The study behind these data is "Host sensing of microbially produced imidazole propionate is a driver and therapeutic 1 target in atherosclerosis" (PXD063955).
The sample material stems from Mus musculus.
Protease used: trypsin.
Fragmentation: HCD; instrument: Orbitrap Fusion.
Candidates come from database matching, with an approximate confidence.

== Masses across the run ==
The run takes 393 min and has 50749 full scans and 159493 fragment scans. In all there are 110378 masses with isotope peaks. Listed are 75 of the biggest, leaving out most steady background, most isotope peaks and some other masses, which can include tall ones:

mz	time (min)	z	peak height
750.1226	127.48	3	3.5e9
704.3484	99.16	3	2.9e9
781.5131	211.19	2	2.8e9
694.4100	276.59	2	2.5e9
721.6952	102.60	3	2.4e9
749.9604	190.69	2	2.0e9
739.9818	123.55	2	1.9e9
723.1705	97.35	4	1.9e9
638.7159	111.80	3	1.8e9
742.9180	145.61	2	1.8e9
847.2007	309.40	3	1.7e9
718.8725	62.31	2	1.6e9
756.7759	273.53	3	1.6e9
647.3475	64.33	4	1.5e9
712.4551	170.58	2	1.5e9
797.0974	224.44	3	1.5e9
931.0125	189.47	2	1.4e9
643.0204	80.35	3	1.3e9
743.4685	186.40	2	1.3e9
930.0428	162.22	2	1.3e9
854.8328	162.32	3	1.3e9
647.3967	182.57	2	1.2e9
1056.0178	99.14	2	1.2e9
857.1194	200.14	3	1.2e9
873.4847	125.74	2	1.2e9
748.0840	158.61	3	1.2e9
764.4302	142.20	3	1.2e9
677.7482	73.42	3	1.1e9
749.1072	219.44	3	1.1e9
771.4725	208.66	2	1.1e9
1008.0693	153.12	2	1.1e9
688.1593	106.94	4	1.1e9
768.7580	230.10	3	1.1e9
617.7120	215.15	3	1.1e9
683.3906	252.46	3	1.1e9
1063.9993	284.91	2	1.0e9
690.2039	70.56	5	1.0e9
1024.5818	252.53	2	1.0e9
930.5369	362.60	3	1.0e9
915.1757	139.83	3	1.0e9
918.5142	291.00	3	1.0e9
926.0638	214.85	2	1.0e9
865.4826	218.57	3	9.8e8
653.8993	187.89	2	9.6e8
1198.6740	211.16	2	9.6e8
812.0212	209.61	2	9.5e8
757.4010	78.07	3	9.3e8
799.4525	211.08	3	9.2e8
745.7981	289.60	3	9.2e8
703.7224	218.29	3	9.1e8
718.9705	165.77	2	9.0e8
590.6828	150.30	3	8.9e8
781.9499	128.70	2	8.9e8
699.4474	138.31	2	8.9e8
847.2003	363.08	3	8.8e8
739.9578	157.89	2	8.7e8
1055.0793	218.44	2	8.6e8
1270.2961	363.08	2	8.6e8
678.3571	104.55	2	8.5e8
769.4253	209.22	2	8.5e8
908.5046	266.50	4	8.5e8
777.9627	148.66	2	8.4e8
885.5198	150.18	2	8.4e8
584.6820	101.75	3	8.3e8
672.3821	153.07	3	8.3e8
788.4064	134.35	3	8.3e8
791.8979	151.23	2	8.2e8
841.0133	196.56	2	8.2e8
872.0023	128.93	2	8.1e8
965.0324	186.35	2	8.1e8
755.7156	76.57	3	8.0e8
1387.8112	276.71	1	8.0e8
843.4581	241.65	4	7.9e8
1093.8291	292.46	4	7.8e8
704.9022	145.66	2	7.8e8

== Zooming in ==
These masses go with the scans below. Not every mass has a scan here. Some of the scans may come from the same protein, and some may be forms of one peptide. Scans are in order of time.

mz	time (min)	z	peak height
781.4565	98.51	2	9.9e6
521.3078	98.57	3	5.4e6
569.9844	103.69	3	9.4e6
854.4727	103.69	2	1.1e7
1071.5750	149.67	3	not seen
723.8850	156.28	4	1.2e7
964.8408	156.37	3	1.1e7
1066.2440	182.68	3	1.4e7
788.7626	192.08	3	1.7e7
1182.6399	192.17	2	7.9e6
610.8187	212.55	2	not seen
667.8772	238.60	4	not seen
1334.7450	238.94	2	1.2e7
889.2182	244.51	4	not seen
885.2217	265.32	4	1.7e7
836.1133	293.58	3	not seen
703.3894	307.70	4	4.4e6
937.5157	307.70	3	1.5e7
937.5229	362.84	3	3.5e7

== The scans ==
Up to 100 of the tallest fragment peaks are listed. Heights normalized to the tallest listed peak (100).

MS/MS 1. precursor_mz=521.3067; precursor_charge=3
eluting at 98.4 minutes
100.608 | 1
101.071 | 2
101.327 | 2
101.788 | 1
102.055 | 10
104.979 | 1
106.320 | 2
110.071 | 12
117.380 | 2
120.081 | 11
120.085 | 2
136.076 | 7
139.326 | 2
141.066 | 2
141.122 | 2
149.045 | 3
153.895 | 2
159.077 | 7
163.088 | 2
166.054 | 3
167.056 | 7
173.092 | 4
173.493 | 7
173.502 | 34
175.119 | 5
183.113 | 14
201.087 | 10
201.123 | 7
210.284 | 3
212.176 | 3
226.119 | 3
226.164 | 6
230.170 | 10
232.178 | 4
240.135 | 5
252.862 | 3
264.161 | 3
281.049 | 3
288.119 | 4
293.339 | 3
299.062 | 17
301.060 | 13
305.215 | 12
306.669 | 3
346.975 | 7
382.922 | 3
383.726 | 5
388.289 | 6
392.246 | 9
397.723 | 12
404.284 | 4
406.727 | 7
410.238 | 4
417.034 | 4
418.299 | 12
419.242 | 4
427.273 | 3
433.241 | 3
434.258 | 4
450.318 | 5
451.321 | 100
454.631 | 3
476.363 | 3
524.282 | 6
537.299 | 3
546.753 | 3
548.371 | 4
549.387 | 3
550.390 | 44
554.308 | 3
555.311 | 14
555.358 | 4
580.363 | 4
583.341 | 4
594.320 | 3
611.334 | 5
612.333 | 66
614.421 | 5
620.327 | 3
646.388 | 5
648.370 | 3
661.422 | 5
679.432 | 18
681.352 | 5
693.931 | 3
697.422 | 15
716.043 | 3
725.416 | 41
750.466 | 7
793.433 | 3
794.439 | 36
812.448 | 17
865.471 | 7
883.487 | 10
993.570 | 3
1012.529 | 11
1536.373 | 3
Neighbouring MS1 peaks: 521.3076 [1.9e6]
Fragment matches:
  451.321 y1 +K[+304.2071]
  226.164 y1²⁺
  550.390 y2 +V
  679.432 y3 +E
  750.466 y4 +A
  392.246 b1 +[+304.2071]-S
  555.311 b2 +Y
  612.333 b3 +G
  725.416 b4 +L
  812.448 b5 +S
  883.487 b6 +A
  1012.529 b7 +E
  661.422 y3-H2O
  537.299 b2-H2O
  594.320 b3-H2O
  794.439 b5-H2O
  865.471 b6-H2O
  697.422 a4
  141.066 int(SA-H2O)
  159.077 int(SA)
  173.092 int(AE-CO)
  183.113 int(LS-H2O)
  201.087 int(AE)
  201.123 int(LS)
  288.119 int(SAE)
  102.055 immonium E
  136.076 immonium Y
  305.215 intact tag
Assignment: [+304.2071]-SYGLSAEVK[+304.2071] [99%]

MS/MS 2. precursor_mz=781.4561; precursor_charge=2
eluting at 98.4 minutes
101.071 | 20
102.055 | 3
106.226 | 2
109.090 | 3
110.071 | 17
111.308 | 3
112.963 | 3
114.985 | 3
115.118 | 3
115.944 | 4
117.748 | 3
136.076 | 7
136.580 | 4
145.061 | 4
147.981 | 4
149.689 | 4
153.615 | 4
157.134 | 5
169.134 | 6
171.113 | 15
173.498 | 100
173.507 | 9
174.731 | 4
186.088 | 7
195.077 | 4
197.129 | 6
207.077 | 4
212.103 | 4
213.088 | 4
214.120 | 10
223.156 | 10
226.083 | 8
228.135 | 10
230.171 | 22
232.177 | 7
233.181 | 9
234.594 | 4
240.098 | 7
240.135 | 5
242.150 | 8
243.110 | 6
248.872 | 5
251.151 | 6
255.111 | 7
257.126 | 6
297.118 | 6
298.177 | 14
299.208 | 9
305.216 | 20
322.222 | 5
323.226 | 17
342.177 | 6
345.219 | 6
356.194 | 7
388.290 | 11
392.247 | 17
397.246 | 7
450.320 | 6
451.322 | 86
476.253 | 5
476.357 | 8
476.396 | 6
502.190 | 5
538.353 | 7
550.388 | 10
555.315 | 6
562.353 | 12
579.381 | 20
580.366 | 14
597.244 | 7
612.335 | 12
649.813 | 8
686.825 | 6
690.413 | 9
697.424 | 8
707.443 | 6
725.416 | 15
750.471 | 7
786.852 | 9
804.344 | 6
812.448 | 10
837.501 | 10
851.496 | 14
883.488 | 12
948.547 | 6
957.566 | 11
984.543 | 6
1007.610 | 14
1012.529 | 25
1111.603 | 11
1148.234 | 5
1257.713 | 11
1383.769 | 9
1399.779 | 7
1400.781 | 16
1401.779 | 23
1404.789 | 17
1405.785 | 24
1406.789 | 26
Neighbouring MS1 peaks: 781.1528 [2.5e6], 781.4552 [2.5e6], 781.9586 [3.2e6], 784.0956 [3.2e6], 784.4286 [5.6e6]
Same neutral mass as scan 1, at another charge and at about the same time. The peaks in common include that scan's b3, b4, b5, b6, b7, y1, y2 and y4.
Fragment matches:
  451.322 y1 +K[+304.2071]
  550.388 y2 +V
  750.471 y4 +AE
  837.501 y5 +S
  1007.610 y7 +GL
  392.247 b1 +[+304.2071]-S
  555.315 b2 +Y
  612.335 b3 +G
  725.416 b4 +L
  812.448 b5 +S
  883.488 b6 +A
  1012.529 b7 +E
  1111.603 b8 +V
  697.424 a4
  102.055 immonium E
  136.076 immonium Y
  305.216 intact tag
Assignment: [+304.2071]-SYGLSAEVK[+304.2071] [99%]

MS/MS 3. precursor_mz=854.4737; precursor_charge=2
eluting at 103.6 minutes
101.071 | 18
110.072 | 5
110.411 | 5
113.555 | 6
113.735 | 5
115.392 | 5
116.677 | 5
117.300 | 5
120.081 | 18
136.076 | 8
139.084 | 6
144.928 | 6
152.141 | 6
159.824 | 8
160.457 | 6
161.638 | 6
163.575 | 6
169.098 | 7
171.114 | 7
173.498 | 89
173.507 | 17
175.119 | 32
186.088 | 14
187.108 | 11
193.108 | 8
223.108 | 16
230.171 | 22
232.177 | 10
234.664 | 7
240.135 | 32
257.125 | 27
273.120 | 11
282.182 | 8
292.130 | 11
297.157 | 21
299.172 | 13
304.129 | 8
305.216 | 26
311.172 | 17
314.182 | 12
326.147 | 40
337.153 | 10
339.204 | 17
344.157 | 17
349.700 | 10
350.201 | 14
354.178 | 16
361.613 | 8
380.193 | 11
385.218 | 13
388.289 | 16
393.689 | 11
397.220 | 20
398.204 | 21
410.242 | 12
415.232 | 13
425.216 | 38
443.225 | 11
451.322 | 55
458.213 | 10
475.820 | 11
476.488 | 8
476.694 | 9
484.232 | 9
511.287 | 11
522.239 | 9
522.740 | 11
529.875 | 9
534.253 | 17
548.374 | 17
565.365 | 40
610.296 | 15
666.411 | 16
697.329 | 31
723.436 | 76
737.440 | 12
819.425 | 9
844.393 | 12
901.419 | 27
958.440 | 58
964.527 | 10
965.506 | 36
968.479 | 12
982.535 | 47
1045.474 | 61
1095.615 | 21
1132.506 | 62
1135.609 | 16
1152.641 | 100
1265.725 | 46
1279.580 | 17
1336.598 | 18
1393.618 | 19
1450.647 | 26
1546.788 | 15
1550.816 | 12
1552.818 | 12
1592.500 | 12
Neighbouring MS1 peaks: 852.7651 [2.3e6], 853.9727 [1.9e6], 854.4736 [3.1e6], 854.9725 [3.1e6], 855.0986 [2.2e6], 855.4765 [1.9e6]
Fragment matches:
  451.322 y1 +K[+304.2071]
  565.365 y2 +N
  666.411 y3 +T
  723.436 y4 +G
  982.535 y6 +QM
  1095.615 y7 +L
  1152.641 y8 +G
  1265.725 y9 +I
  257.125 b3 +AGQ
  344.157 b4 +S
  443.225 b5 +V
  964.527 y6-H2O
  965.506 y6-NH3
  1135.609 y8-NH3
  326.147 b4-H2O
  425.216 b5-H2O
  101.071 a2
  415.232 a5
  273.120 int(GQS)
  299.172 int(GLQ)
  305.216 intact tag
Assignment: AGQSVIGLQMGTNK[+304.2071] [99%]

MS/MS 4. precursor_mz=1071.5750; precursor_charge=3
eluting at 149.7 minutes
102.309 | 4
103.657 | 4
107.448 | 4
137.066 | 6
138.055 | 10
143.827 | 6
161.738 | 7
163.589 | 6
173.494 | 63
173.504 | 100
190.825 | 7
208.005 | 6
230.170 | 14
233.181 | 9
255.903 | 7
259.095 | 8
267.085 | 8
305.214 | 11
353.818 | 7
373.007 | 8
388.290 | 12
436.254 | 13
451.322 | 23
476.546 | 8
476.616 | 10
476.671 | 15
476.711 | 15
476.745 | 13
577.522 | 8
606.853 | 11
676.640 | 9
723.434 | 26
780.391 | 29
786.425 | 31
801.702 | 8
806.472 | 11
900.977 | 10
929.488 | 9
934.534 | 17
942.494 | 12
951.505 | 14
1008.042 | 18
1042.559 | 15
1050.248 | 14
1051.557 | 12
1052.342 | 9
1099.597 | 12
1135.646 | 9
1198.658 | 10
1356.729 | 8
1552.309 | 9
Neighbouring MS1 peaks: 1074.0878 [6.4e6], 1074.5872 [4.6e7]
Fragment matches:
  451.322 y1 +K[+304.2071]
  723.434 y4 +GTN
  1198.658 y8
  436.254 b1 +[+304.2071]-M
  780.391 b4 +QTD
  606.853 b5²⁺ +K[+304.2071]
  786.425 b8²⁺ +PFD
  900.977 b10²⁺ +QT
  951.505 b11²⁺ +T
  1008.042 b12²⁺ +I
  1051.557 b13²⁺ +S
  806.472 y5-CH4SO
  934.534 y6-CH4SO
  942.494 b11-H2O²⁺
  1042.559 b13-H2O²⁺
  1099.597 b14-NH3²⁺
  1050.248 parent-CH4SO³⁺
  305.214 intact tag
Assignment: [+304.2071]-MQTDK[+304.2071]PFDQTTISLQM[+15.9949]GTNK[+304.2071] [99%]

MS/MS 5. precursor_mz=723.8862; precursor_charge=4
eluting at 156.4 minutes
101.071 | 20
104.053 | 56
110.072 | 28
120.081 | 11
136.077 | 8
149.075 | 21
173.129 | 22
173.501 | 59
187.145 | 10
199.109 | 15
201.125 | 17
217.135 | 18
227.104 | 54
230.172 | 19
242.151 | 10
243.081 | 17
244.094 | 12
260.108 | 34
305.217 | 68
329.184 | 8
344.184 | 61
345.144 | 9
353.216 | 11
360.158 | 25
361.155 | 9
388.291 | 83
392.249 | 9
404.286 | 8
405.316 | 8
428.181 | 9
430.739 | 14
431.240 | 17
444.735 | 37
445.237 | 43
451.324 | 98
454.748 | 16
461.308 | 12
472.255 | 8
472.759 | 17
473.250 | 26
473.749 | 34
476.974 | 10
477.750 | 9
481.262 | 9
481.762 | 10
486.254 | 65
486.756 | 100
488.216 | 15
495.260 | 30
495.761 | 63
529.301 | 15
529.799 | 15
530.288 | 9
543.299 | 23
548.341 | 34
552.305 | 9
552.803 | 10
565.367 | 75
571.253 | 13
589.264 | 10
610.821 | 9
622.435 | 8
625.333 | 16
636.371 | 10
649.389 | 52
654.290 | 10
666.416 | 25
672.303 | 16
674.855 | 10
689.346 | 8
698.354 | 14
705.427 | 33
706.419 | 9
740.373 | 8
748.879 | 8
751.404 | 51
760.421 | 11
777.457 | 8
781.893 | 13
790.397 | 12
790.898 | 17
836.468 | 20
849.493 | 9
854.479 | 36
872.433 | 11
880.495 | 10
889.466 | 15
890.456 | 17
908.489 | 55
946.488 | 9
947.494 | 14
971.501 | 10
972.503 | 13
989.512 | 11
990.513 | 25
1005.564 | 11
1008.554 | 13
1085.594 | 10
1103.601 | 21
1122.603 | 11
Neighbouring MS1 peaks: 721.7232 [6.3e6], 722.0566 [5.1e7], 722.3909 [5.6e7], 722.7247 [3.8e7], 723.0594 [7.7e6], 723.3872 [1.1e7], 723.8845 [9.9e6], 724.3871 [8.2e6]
Fragment matches:
  451.324 y1 +K[+304.2071]
  565.367 y2 +N
  666.416 y3 +T
  854.479 y5 +MG
  260.108 b2 +MQ
  361.155 b3 +T
  908.489 b5 +DK[+304.2071]
  454.748 b5²⁺
  698.354 b9²⁺
  748.879 b10²⁺ +T
  548.341 y2-NH3
  649.389 y3-NH3
  705.427 y4-H2O
  353.216 y4-H2O²⁺
  836.468 y5-H2O
  243.081 b2-NH3
  689.346 b9-H2O²⁺
  790.397 b11-H2O²⁺
  890.456 b13-H2O²⁺
  947.494 b14-NH3²⁺
  880.495 a5
  329.184 int(SLQ)
  345.144 int(QTD)
  360.158 int(PFD)
  488.216 int(PFDQ)
  589.264 int(PFDQT)
  101.071 immonium Q
  104.053 immonium M
  120.081 immonium F
  305.217 intact tag
  790.898 b11-H2O²⁺ iso1
Assignment: MQTDK[+304.2071]PFDQTTISLQMGTNK[+304.2071] [90%]

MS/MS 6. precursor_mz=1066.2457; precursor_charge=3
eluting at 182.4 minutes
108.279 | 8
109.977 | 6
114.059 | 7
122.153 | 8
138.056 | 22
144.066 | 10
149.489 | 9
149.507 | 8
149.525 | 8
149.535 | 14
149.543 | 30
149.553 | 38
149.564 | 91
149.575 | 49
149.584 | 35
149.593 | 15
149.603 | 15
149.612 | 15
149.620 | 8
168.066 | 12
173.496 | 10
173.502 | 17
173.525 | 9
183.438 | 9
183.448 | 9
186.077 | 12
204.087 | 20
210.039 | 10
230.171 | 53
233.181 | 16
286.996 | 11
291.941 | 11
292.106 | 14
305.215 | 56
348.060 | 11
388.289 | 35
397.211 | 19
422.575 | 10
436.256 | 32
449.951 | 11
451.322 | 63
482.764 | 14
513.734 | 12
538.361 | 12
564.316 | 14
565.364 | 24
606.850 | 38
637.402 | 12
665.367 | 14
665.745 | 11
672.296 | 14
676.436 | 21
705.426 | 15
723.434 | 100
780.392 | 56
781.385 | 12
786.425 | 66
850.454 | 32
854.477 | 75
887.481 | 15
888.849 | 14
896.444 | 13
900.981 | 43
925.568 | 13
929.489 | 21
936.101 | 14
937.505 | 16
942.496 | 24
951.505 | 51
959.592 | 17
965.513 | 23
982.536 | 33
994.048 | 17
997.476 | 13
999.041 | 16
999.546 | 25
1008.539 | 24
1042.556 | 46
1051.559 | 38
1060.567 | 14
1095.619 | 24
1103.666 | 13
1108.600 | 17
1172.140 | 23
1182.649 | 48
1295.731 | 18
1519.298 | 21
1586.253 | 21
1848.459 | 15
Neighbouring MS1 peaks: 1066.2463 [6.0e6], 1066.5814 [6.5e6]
Against scan 5, the neutral mass is about 304.20 Da heavier. The peaks in common include scan 5's y1, y2 and y5. Shifted by that mass, divided by the ion's charge: that scan's b2 to 564.316, b3 to 665.367, b5²⁺ to 606.850, b9²⁺ to 850.454, b10²⁺ to 900.981.
Fragment matches:
  451.322 y1 +K[+304.2071]
  565.364 y2 +N
  723.434 y4 +GT
  854.477 y5 +M
  982.536 y6 +Q
  1095.619 y7 +L
  1182.649 y8 +S
  1295.731 y9 +I
  436.256 b1 +[+304.2071]-M
  564.316 b2 +Q
  665.367 b3 +T
  780.392 b4 +D
  606.850 b5²⁺ +K[+304.2071]
  786.425 b8²⁺ +PFD
  850.454 b9²⁺ +Q
  900.981 b10²⁺ +T
  951.505 b11²⁺ +T
  1051.559 b13²⁺ +IS
  1172.140 b15²⁺ +LQ
  705.426 y4-H2O
  965.513 y6-NH3
  482.764 y6-H2O²⁺
  942.496 b11-H2O²⁺
  999.041 b12-H2O²⁺
  1042.556 b13-H2O²⁺
  1060.567 parent-NH3³⁺
  305.215 intact tag
  999.546 b12-H2O²⁺ iso1
Assignment: [+304.2071]-MQTDK[+304.2071]PFDQTTISLQMGTNK[+304.2071] [99%]

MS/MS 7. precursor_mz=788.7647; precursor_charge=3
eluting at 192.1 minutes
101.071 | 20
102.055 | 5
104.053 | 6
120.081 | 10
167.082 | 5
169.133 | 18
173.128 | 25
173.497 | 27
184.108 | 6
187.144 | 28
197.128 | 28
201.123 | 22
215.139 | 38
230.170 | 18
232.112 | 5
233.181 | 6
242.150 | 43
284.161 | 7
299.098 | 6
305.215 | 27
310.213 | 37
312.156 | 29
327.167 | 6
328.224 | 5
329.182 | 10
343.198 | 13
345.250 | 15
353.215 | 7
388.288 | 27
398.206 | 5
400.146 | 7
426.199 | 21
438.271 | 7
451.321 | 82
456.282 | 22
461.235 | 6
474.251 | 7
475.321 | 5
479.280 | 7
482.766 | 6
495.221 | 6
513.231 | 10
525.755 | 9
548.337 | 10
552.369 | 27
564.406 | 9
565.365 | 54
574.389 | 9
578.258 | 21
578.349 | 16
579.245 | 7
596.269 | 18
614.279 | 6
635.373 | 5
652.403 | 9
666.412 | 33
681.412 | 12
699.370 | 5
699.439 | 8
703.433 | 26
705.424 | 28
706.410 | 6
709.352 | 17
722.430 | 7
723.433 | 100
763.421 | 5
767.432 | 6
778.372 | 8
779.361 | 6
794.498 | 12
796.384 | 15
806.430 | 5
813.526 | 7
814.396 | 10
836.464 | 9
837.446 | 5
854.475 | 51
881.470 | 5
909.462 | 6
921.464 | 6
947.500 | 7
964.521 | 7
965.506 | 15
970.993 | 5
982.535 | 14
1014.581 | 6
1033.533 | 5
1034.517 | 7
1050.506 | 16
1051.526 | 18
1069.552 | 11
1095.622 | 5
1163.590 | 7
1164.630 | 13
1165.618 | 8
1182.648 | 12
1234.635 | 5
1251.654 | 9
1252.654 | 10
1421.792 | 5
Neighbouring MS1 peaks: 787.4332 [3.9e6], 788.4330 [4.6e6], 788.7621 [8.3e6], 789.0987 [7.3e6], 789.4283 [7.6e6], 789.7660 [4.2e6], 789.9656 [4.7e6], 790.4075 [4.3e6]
Fragment matches:
  451.321 y1 +K[+304.2071]
  565.365 y2 +N
  666.412 y3 +T
  723.433 y4 +G
  854.475 y5 +M
  982.535 y6 +Q
  1095.622 y7 +L
  215.139 b2 +LT
  328.224 b3 +L
  456.282 b4 +Q
  652.403 b6 +PV
  767.432 b7 +D
  881.470 b8 +N
  1069.552 b10 +ST
  1182.648 b11 +I
  548.337 y2-NH3
  705.424 y4-H2O
  706.410 y4-NH3
  353.215 y4-H2O²⁺
  836.464 y5-H2O
  837.446 y5-NH3
  964.521 y6-H2O
  965.506 y6-NH3
  482.766 y6-H2O²⁺
  197.128 b2-H2O
  310.213 b3-H2O
  438.271 b4-H2O
  635.373 b6-NH3
  1164.630 b11-H2O
  1165.618 b11-NH3
  1251.654 b12-H2O
  1252.654 b12-NH3
  187.144 a2
  173.128 int(IS-CO)
  201.123 int(IS)
  242.150 int(LQ)
  312.156 int(PVD)
  329.182 int(SLQ)
  343.198 int(TLQ)
  426.199 int(PVDN)
  513.231 int(PVDNS)
  614.279 int(PVDNST)
  101.071 immonium Q
  104.053 immonium M
  305.215 intact tag
Assignment: LTLQPVDNSTISLQMGTNK[+304.2071] [99%]

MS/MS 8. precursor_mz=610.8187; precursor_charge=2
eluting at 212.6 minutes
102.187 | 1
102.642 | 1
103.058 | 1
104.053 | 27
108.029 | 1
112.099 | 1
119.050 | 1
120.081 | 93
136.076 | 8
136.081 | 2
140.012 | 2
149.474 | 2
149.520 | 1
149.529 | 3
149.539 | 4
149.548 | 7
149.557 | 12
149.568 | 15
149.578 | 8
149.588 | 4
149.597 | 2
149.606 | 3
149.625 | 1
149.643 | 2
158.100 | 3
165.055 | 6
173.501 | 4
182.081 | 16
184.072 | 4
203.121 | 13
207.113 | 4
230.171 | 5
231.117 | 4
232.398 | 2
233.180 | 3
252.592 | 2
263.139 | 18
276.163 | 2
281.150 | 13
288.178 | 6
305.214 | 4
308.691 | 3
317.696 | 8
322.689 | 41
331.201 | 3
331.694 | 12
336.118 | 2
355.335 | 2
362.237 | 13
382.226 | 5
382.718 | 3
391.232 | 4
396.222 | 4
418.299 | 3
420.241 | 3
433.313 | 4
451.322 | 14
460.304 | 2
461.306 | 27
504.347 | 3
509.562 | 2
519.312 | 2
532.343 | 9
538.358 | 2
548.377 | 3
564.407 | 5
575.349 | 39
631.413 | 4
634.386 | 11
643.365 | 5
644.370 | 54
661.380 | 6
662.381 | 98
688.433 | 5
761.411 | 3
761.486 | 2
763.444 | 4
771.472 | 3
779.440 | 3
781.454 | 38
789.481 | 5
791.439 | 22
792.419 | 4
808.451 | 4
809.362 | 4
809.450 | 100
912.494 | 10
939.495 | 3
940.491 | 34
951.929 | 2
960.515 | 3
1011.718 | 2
Fragment matches:
  182.081 y1 +Y
  281.150 y2 +V
  362.237 b1 +[+304.2071]-G
  461.306 b2 +V
  575.349 b3 +N
  662.381 b4 +S
  809.450 b5 +F
  940.491 b6 +M
  263.139 y2-H2O
  644.370 b4-H2O
  791.439 b5-H2O
  792.419 b5-NH3
  433.313 a2
  634.386 a4
  781.454 a5
  912.494 a6
  203.121 int(MV-CO)
  231.117 int(MV)
  104.053 immonium M
  120.081 immonium F
  136.076 immonium Y
  305.214 intact tag
Assignment: [+304.2071]-GVNSFMVY [99%]

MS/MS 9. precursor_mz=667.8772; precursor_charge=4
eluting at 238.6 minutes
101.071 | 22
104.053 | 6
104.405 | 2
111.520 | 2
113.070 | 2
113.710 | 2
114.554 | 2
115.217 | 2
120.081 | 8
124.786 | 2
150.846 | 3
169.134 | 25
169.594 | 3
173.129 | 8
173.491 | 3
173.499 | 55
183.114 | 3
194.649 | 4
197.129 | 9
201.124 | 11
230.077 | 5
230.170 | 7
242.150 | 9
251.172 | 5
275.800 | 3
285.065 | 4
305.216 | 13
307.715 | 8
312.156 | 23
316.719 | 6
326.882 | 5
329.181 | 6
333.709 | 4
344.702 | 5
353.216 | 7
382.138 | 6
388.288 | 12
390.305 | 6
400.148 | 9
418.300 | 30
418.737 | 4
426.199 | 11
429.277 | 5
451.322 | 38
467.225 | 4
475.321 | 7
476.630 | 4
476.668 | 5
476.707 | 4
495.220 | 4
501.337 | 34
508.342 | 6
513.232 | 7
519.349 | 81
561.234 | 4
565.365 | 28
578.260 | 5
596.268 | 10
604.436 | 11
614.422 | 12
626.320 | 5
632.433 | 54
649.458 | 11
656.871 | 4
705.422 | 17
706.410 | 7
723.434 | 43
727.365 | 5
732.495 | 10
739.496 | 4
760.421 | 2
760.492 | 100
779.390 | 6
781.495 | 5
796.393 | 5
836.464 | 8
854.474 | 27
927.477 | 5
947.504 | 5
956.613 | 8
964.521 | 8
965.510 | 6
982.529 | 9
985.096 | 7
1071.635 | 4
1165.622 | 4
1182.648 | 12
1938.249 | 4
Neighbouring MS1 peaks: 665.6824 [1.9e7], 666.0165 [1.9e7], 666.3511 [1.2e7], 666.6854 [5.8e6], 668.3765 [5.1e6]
Against scan 7, the neutral mass is about 304.21 Da heavier. Recurring here: that scan's y1, y2, y4, y5 and y6. Moved by the same mass: that scan's b2 to 519.349, b3 to 632.433, b4 to 760.492, b6 to 956.613, b7 to 1071.635.
Fragment matches:
  451.322 y1 +K[+304.2071]
  565.365 y2 +N
  333.709 y3²⁺ +T
  723.434 y4 +G
  854.474 y5 +M
  982.529 y6 +Q
  1182.648 y8 +SL
  418.300 b1 +[+304.2071]-L
  519.349 b2 +T
  632.433 b3 +L
  760.492 b4 +Q
  956.613 b6 +PV
  1071.635 b7 +D
  705.422 y4-H2O
  706.410 y4-NH3
  353.216 y4-H2O²⁺
  836.464 y5-H2O
  418.737 y5-H2O²⁺
  964.521 y6-H2O
  965.510 y6-NH3
  1165.622 y8-NH3
  501.337 b2-H2O
  614.422 b3-H2O
  390.305 a1
  604.436 a3
  732.495 a4
  169.134 int(PV-CO)
  173.129 int(IS-CO)
  183.114 int(IS-H2O)
  197.129 int(PV)
  201.124 int(IS)
  230.077 int(DN)
  242.150 int(LQ)
  312.156 int(PVD)
  329.181 int(SLQ)
  426.199 int(PVDN)
  513.232 int(PVDNS)
  101.071 immonium Q
  104.053 immonium M
  305.216 intact tag
Assignment: [+304.2071]-LTLQPVDNSTISLQMGTNK[+304.2071] [99%]

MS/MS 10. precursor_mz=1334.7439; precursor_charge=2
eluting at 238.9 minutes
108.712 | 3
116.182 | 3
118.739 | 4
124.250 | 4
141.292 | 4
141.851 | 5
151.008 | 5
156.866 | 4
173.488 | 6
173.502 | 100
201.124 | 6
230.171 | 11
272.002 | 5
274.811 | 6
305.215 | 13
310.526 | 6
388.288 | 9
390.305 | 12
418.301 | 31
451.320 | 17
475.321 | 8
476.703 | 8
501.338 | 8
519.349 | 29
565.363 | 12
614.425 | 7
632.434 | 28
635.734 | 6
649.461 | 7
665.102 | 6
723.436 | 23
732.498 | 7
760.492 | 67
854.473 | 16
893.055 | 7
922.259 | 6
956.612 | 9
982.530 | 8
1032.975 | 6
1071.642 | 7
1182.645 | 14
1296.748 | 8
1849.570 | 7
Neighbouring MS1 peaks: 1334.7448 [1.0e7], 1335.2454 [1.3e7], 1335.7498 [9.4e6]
The same neutral mass as scan 9, in a different charge state and at about the same time. Recurring here: that scan's b6, b7, y1, y2, y4, y5, y6 and y8.
Fragment matches:
  451.320 y1 +K[+304.2071]
  565.363 y2 +N
  723.436 y4 +GT
  854.473 y5 +M
  982.530 y6 +Q
  1182.645 y8 +SL
  418.301 b1 +[+304.2071]-L
  519.349 b2 +T
  632.434 b3 +L
  760.492 b4 +Q
  956.612 b6 +PV
  1071.642 b7 +D
  501.338 b2-H2O
  614.425 b3-H2O
  390.305 a1
  732.498 a4
  201.124 int(IS)
  305.215 intact tag
Assignment: [+304.2071]-LTLQPVDNSTISLQMGTNK[+304.2071] [99%]

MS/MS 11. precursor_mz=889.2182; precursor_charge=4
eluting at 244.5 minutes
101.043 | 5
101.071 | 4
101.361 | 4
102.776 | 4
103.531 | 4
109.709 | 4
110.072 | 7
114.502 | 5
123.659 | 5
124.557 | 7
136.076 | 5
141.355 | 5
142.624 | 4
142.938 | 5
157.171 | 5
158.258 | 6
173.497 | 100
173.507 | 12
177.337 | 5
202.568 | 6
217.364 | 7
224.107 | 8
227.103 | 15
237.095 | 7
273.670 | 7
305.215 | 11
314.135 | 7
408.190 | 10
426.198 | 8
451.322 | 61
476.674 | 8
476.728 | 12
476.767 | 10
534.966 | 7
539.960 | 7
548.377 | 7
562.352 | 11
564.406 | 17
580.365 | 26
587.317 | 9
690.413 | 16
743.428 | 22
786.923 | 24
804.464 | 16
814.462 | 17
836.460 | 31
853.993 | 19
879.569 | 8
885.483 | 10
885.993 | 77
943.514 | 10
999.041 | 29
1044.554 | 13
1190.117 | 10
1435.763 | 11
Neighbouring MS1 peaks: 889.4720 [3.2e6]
Fragment matches:
  451.322 y1 +K[+304.2071]
  580.365 y2 +E
  743.428 y3 +Y
  814.462 y4 +A
  943.514 y5 +E
  1044.554 y6 +T
  786.923 b13²⁺
  836.460 b14²⁺ +V
  885.993 b15²⁺ +V
  999.041 b17²⁺ +PE
  562.352 y2-H2O
  1190.117 b21-H2O²⁺
  227.103 int(PE)
  314.135 int(PES)
  110.072 immonium H
  136.076 immonium Y
  305.215 intact tag
Assignment: [+304.2071]-AALAGGTTM[+15.9949]IIDHVVPEPESSLTEAYEK[+304.2071] [90%]

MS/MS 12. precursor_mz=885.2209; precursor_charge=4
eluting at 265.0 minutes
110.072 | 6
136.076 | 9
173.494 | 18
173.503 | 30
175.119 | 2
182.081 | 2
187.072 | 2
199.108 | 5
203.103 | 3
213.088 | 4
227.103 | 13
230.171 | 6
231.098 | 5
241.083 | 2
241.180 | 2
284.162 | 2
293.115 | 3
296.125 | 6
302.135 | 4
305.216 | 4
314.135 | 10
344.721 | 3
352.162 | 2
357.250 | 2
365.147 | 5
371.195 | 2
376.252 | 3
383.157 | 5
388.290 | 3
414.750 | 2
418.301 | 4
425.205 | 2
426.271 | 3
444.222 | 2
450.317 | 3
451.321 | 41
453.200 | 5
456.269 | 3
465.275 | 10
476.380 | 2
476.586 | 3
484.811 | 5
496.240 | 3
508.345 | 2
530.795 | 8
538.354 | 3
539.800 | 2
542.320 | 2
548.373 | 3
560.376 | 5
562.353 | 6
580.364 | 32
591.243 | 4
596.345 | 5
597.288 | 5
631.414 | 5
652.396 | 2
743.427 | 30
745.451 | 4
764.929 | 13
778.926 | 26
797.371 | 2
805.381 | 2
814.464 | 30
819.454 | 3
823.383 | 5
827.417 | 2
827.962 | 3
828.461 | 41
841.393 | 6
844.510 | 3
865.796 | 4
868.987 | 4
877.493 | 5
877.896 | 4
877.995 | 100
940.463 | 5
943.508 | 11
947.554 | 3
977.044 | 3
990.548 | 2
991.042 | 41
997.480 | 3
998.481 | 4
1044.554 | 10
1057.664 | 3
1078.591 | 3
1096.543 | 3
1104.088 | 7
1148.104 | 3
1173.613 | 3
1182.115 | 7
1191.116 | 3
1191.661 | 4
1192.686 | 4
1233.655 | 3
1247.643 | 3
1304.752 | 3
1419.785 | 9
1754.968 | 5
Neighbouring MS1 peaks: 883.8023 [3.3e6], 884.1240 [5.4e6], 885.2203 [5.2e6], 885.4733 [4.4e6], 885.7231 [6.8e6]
Against scan 11, this peptide measures about 15.99 Da lighter. Shared peaks include scan 11's y1, y2, y3, y4, y5 and y6. Moved by the same mass, divided by the ion's charge: that scan's b13²⁺ to 778.926, b14²⁺ to 828.461, b15²⁺ to 877.995, b17²⁺ to 991.042.
Fragment matches:
  451.321 y1 +K[+304.2071]
  580.364 y2 +E
  743.427 y3 +Y
  814.464 y4 +A
  943.508 y5 +E
  1044.554 y6 +T
  376.252 b1 +[+304.2071]-A
  560.376 b3 +AL
  631.414 b4 +A
  745.451 b6 +GG
  947.554 b8 +TT
  1078.591 b9 +M
  1191.661 b10 +I
  1304.752 b11 +I
  1419.785 b12 +D
  778.926 b13²⁺ +H
  828.461 b14²⁺ +V
  1754.968 b15 +V
  877.995 b15²⁺
  991.042 b17²⁺ +PE
  1104.088 b19²⁺ +PE
  1191.116 b21²⁺ +SS
  562.353 y2-H2O
  819.454 b14-H2O²⁺
  868.987 b15-H2O²⁺
  1182.115 b21-H2O²⁺
  199.108 int(PE-CO)
  203.103 int(TT)
  213.088 int(TE-H2O)
  227.103 int(PE)
  231.098 int(TE)
  293.115 int(YE)
  296.125 int(PES-H2O)
  302.135 int(TEA)
  314.135 int(PES)
  352.162 int(DHV)
  453.200 int(PEPE)
  110.072 immonium H
  136.076 immonium Y
  305.216 intact tag
Assignment: [+304.2071]-AALAGGTTMIIDHVVPEPESSLTEAYEK[+304.2071] [99%]

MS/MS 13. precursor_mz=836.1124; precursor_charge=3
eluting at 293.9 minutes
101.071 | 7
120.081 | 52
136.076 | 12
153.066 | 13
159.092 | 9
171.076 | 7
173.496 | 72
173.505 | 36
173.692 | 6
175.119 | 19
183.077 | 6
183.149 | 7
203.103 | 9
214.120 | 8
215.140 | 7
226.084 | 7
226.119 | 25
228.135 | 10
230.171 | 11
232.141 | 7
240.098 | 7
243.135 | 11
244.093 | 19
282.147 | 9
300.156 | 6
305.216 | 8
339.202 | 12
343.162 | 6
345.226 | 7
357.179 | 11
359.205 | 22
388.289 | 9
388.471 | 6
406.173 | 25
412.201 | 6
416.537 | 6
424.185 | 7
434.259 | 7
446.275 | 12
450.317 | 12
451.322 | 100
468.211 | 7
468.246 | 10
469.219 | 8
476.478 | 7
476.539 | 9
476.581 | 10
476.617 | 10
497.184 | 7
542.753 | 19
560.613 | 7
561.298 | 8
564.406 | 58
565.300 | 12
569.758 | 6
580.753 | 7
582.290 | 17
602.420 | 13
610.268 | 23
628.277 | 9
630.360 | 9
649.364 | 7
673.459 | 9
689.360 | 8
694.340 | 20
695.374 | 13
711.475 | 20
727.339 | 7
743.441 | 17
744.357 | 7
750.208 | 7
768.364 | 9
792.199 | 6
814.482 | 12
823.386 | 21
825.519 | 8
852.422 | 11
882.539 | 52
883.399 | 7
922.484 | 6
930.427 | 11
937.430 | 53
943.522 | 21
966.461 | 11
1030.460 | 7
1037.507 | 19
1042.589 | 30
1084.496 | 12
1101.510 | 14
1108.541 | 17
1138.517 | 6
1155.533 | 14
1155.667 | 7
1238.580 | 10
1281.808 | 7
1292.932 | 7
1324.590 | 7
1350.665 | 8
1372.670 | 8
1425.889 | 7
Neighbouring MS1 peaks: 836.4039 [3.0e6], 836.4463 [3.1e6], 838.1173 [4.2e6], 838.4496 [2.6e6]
Fragment matches:
  451.322 y1 +K[+304.2071]
  564.406 y2 +I
  711.475 y3 +F
  825.519 y4 +N
  882.539 y5 +G
  214.120 b2 +VN
  343.162 b3 +E
  744.357 b7
  930.427 b8 +W
  1138.517 b10-NH3
  339.202 int(PQL)
  357.179 int(LEN)
  412.201 int(WPQ)
  468.246 int(PQLE)
  582.290 int(PQLEN)
  695.374 int(PQLENI)
  101.071 immonium Q
  120.081 immonium F
  159.092 immonium W
  305.216 intact tag
Assignment: VNESSLNWPQLENIGNFIK[+304.2071] [99%]

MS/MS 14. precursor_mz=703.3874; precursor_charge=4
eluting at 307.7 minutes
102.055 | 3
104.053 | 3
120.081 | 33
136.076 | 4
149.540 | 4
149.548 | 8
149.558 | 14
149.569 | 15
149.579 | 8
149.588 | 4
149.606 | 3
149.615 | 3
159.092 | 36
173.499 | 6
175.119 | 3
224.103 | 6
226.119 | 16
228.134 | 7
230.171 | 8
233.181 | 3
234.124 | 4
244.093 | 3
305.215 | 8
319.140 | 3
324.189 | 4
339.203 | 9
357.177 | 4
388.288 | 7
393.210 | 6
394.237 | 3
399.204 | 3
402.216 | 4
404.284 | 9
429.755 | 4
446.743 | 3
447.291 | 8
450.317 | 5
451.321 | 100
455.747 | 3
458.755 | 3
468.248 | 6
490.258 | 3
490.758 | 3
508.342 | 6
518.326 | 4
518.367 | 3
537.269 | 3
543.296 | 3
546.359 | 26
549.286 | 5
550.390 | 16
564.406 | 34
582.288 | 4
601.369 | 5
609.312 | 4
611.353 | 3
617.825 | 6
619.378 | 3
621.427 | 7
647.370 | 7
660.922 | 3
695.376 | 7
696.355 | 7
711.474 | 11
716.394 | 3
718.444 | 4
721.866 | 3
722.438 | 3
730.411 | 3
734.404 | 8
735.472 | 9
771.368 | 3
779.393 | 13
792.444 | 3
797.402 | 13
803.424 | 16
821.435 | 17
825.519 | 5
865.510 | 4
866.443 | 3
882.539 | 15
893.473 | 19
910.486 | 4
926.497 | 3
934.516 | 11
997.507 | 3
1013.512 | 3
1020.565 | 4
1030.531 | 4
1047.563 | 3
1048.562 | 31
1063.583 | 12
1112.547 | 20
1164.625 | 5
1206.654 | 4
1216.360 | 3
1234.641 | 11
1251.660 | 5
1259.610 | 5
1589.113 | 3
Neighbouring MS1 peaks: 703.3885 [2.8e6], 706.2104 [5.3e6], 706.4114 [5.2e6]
Relative to scan 13, this peptide measures about 304.21 Da heavier. Shared peaks include scan 13's y1, y2, y3, y4 and y5. Shifted by that mass: scan 13's b2 to 518.326, b3 to 647.370, b7 to 1048.562, b8 to 1234.641.
Fragment matches:
  451.321 y1 +K[+304.2071]
  564.406 y2 +I
  711.474 y3 +F
  825.519 y4 +N
  882.539 y5 +G
  404.284 b1 +[+304.2071]-V
  518.326 b2 +N
  647.370 b3 +E
  734.404 b4 +S
  821.435 b5 +S
  934.516 b6 +L
  1048.562 b7 +N
  1234.641 b8 +W
  865.510 y5-NH3
  716.394 b4-H2O
  803.424 b5-H2O
  619.378 a3
  1020.565 a7
  1206.654 a8
  226.119 int(PQ)
  228.134 int(LN)
  244.093 int(NE)
  319.140 int(GNF)
  339.203 int(PQL)
  357.177 int(LEN)
  468.248 int(PQLE)
  582.288 int(PQLEN)
  695.376 int(PQLENI)
  102.055 immonium E
  120.081 immonium F
  159.092 immonium W
  305.215 intact tag
Assignment: [+304.2071]-VNESSLNWPQLENIGNFIK[+304.2071] [99%]
Looks chimeric with: [+304.2071]-EDFTLSDFINAVK[+304.2071] (3+, m/z 703.06): b2 549.286, y2 550.390, y3 621.427, b3 696.355, y4 735.472, b4 797.402, b5 910.486, b7 1112.547, b8 1259.610

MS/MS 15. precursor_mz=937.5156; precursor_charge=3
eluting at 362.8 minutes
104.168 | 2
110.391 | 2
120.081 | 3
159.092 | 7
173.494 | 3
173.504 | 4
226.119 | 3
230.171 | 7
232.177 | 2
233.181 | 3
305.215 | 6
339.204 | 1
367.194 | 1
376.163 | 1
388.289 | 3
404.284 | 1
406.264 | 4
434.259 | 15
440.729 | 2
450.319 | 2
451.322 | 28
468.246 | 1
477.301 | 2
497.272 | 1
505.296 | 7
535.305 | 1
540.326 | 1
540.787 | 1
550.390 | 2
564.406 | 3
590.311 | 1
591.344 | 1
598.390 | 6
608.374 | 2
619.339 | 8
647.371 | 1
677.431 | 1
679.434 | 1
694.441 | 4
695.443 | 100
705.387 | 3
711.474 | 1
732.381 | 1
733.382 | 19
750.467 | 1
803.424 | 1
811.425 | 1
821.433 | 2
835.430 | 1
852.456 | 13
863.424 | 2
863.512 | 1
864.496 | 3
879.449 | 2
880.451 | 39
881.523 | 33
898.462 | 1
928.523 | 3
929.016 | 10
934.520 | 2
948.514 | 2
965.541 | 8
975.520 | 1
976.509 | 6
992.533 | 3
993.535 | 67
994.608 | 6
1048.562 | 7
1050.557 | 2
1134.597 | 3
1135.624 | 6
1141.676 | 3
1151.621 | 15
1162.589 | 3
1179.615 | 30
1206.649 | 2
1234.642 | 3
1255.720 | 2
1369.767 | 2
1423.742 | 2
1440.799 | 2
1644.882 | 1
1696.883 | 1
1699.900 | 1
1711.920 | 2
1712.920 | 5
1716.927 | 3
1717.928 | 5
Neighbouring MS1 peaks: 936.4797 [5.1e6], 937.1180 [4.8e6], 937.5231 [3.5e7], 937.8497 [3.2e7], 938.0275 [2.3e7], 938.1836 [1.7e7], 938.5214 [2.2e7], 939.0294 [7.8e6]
The same neutral mass as scan 14, at another charge, but 55 min later. Recurring here: that scan's b3, b5, b6, b7, b8, y1, y2 and y3.
Fragment matches:
  451.322 y1 +K[+304.2071]
  564.406 y2 +I
  711.474 y3 +F
  404.284 b1 +[+304.2071]-V
  647.371 b3 +NE
  821.433 b5 +SS
  934.520 b6 +L
  1048.562 b7 +N
  1234.642 b8 +W
  803.424 b5-H2O
  1206.649 a8
  120.081 immonium F
  159.092 immonium W
  305.215 intact tag
Assignment: [+304.2071]-VNESSLNWPQLENIGNFIK[+304.2071] [90%]

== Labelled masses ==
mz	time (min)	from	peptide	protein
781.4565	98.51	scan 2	[+304.2071]-SYGLSAEVK[+304.2071]	Cnn3 (or a close relative)
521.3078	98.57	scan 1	[+304.2071]-SYGLSAEVK[+304.2071]	Cnn3 (or a close relative)
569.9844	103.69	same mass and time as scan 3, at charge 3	AGQSVIGLQMGTNK[+304.2071]	Cnn3
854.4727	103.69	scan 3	AGQSVIGLQMGTNK[+304.2071]	Cnn3
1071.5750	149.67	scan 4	[+304.2071]-MQTDK[+304.2071]PFDQTTISLQM[+15.9949]GTNK[+304.2071]	Cnn3
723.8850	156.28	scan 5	MQTDK[+304.2071]PFDQTTISLQMGTNK[+304.2071]	Cnn3
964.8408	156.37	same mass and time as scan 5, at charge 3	MQTDK[+304.2071]PFDQTTISLQMGTNK[+304.2071]	Cnn3
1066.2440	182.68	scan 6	[+304.2071]-MQTDK[+304.2071]PFDQTTISLQMGTNK[+304.2071]	Cnn3
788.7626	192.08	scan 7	LTLQPVDNSTISLQMGTNK[+304.2071]	Cnn3
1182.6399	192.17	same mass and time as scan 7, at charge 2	LTLQPVDNSTISLQMGTNK[+304.2071]	Cnn3
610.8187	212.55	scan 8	[+304.2071]-GVNSFMVY	Dpysl3
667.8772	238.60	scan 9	[+304.2071]-LTLQPVDNSTISLQMGTNK[+304.2071]	Cnn3
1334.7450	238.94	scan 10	[+304.2071]-LTLQPVDNSTISLQMGTNK[+304.2071]	Cnn3
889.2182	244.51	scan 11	[+304.2071]-AALAGGTTM[+15.9949]IIDHVVPEPESSLTEAYEK[+304.2071]	Dpysl3
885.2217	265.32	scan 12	[+304.2071]-AALAGGTTMIIDHVVPEPESSLTEAYEK[+304.2071]	Dpysl3
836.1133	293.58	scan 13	VNESSLNWPQLENIGNFIK[+304.2071]	Cnn3
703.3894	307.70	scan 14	[+304.2071]-VNESSLNWPQLENIGNFIK[+304.2071]	Cnn3
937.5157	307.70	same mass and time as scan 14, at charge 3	[+304.2071]-VNESSLNWPQLENIGNFIK[+304.2071]	Cnn3
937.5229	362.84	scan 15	[+304.2071]-VNESSLNWPQLENIGNFIK[+304.2071]	Cnn3

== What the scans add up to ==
- Scans 1, 2, 3, 4, 5, 6, 7, 9, 10, 13, 14 and 15: 5 peptides of Calponin-3 (Cnn3, Q9DAW9). These scans cover residues 9-17, 73-91, 159-172, 193-212 and 233-251 of its 330 residues. 1 of the peptides could also come from a close relative.
- Scans 8, 11 and 12: 2 peptides of Dihydropyrimidinase-related protein 3 (Dpysl3, Q62188). These scans cover residues 95-122 and 160-167 of its 570 residues.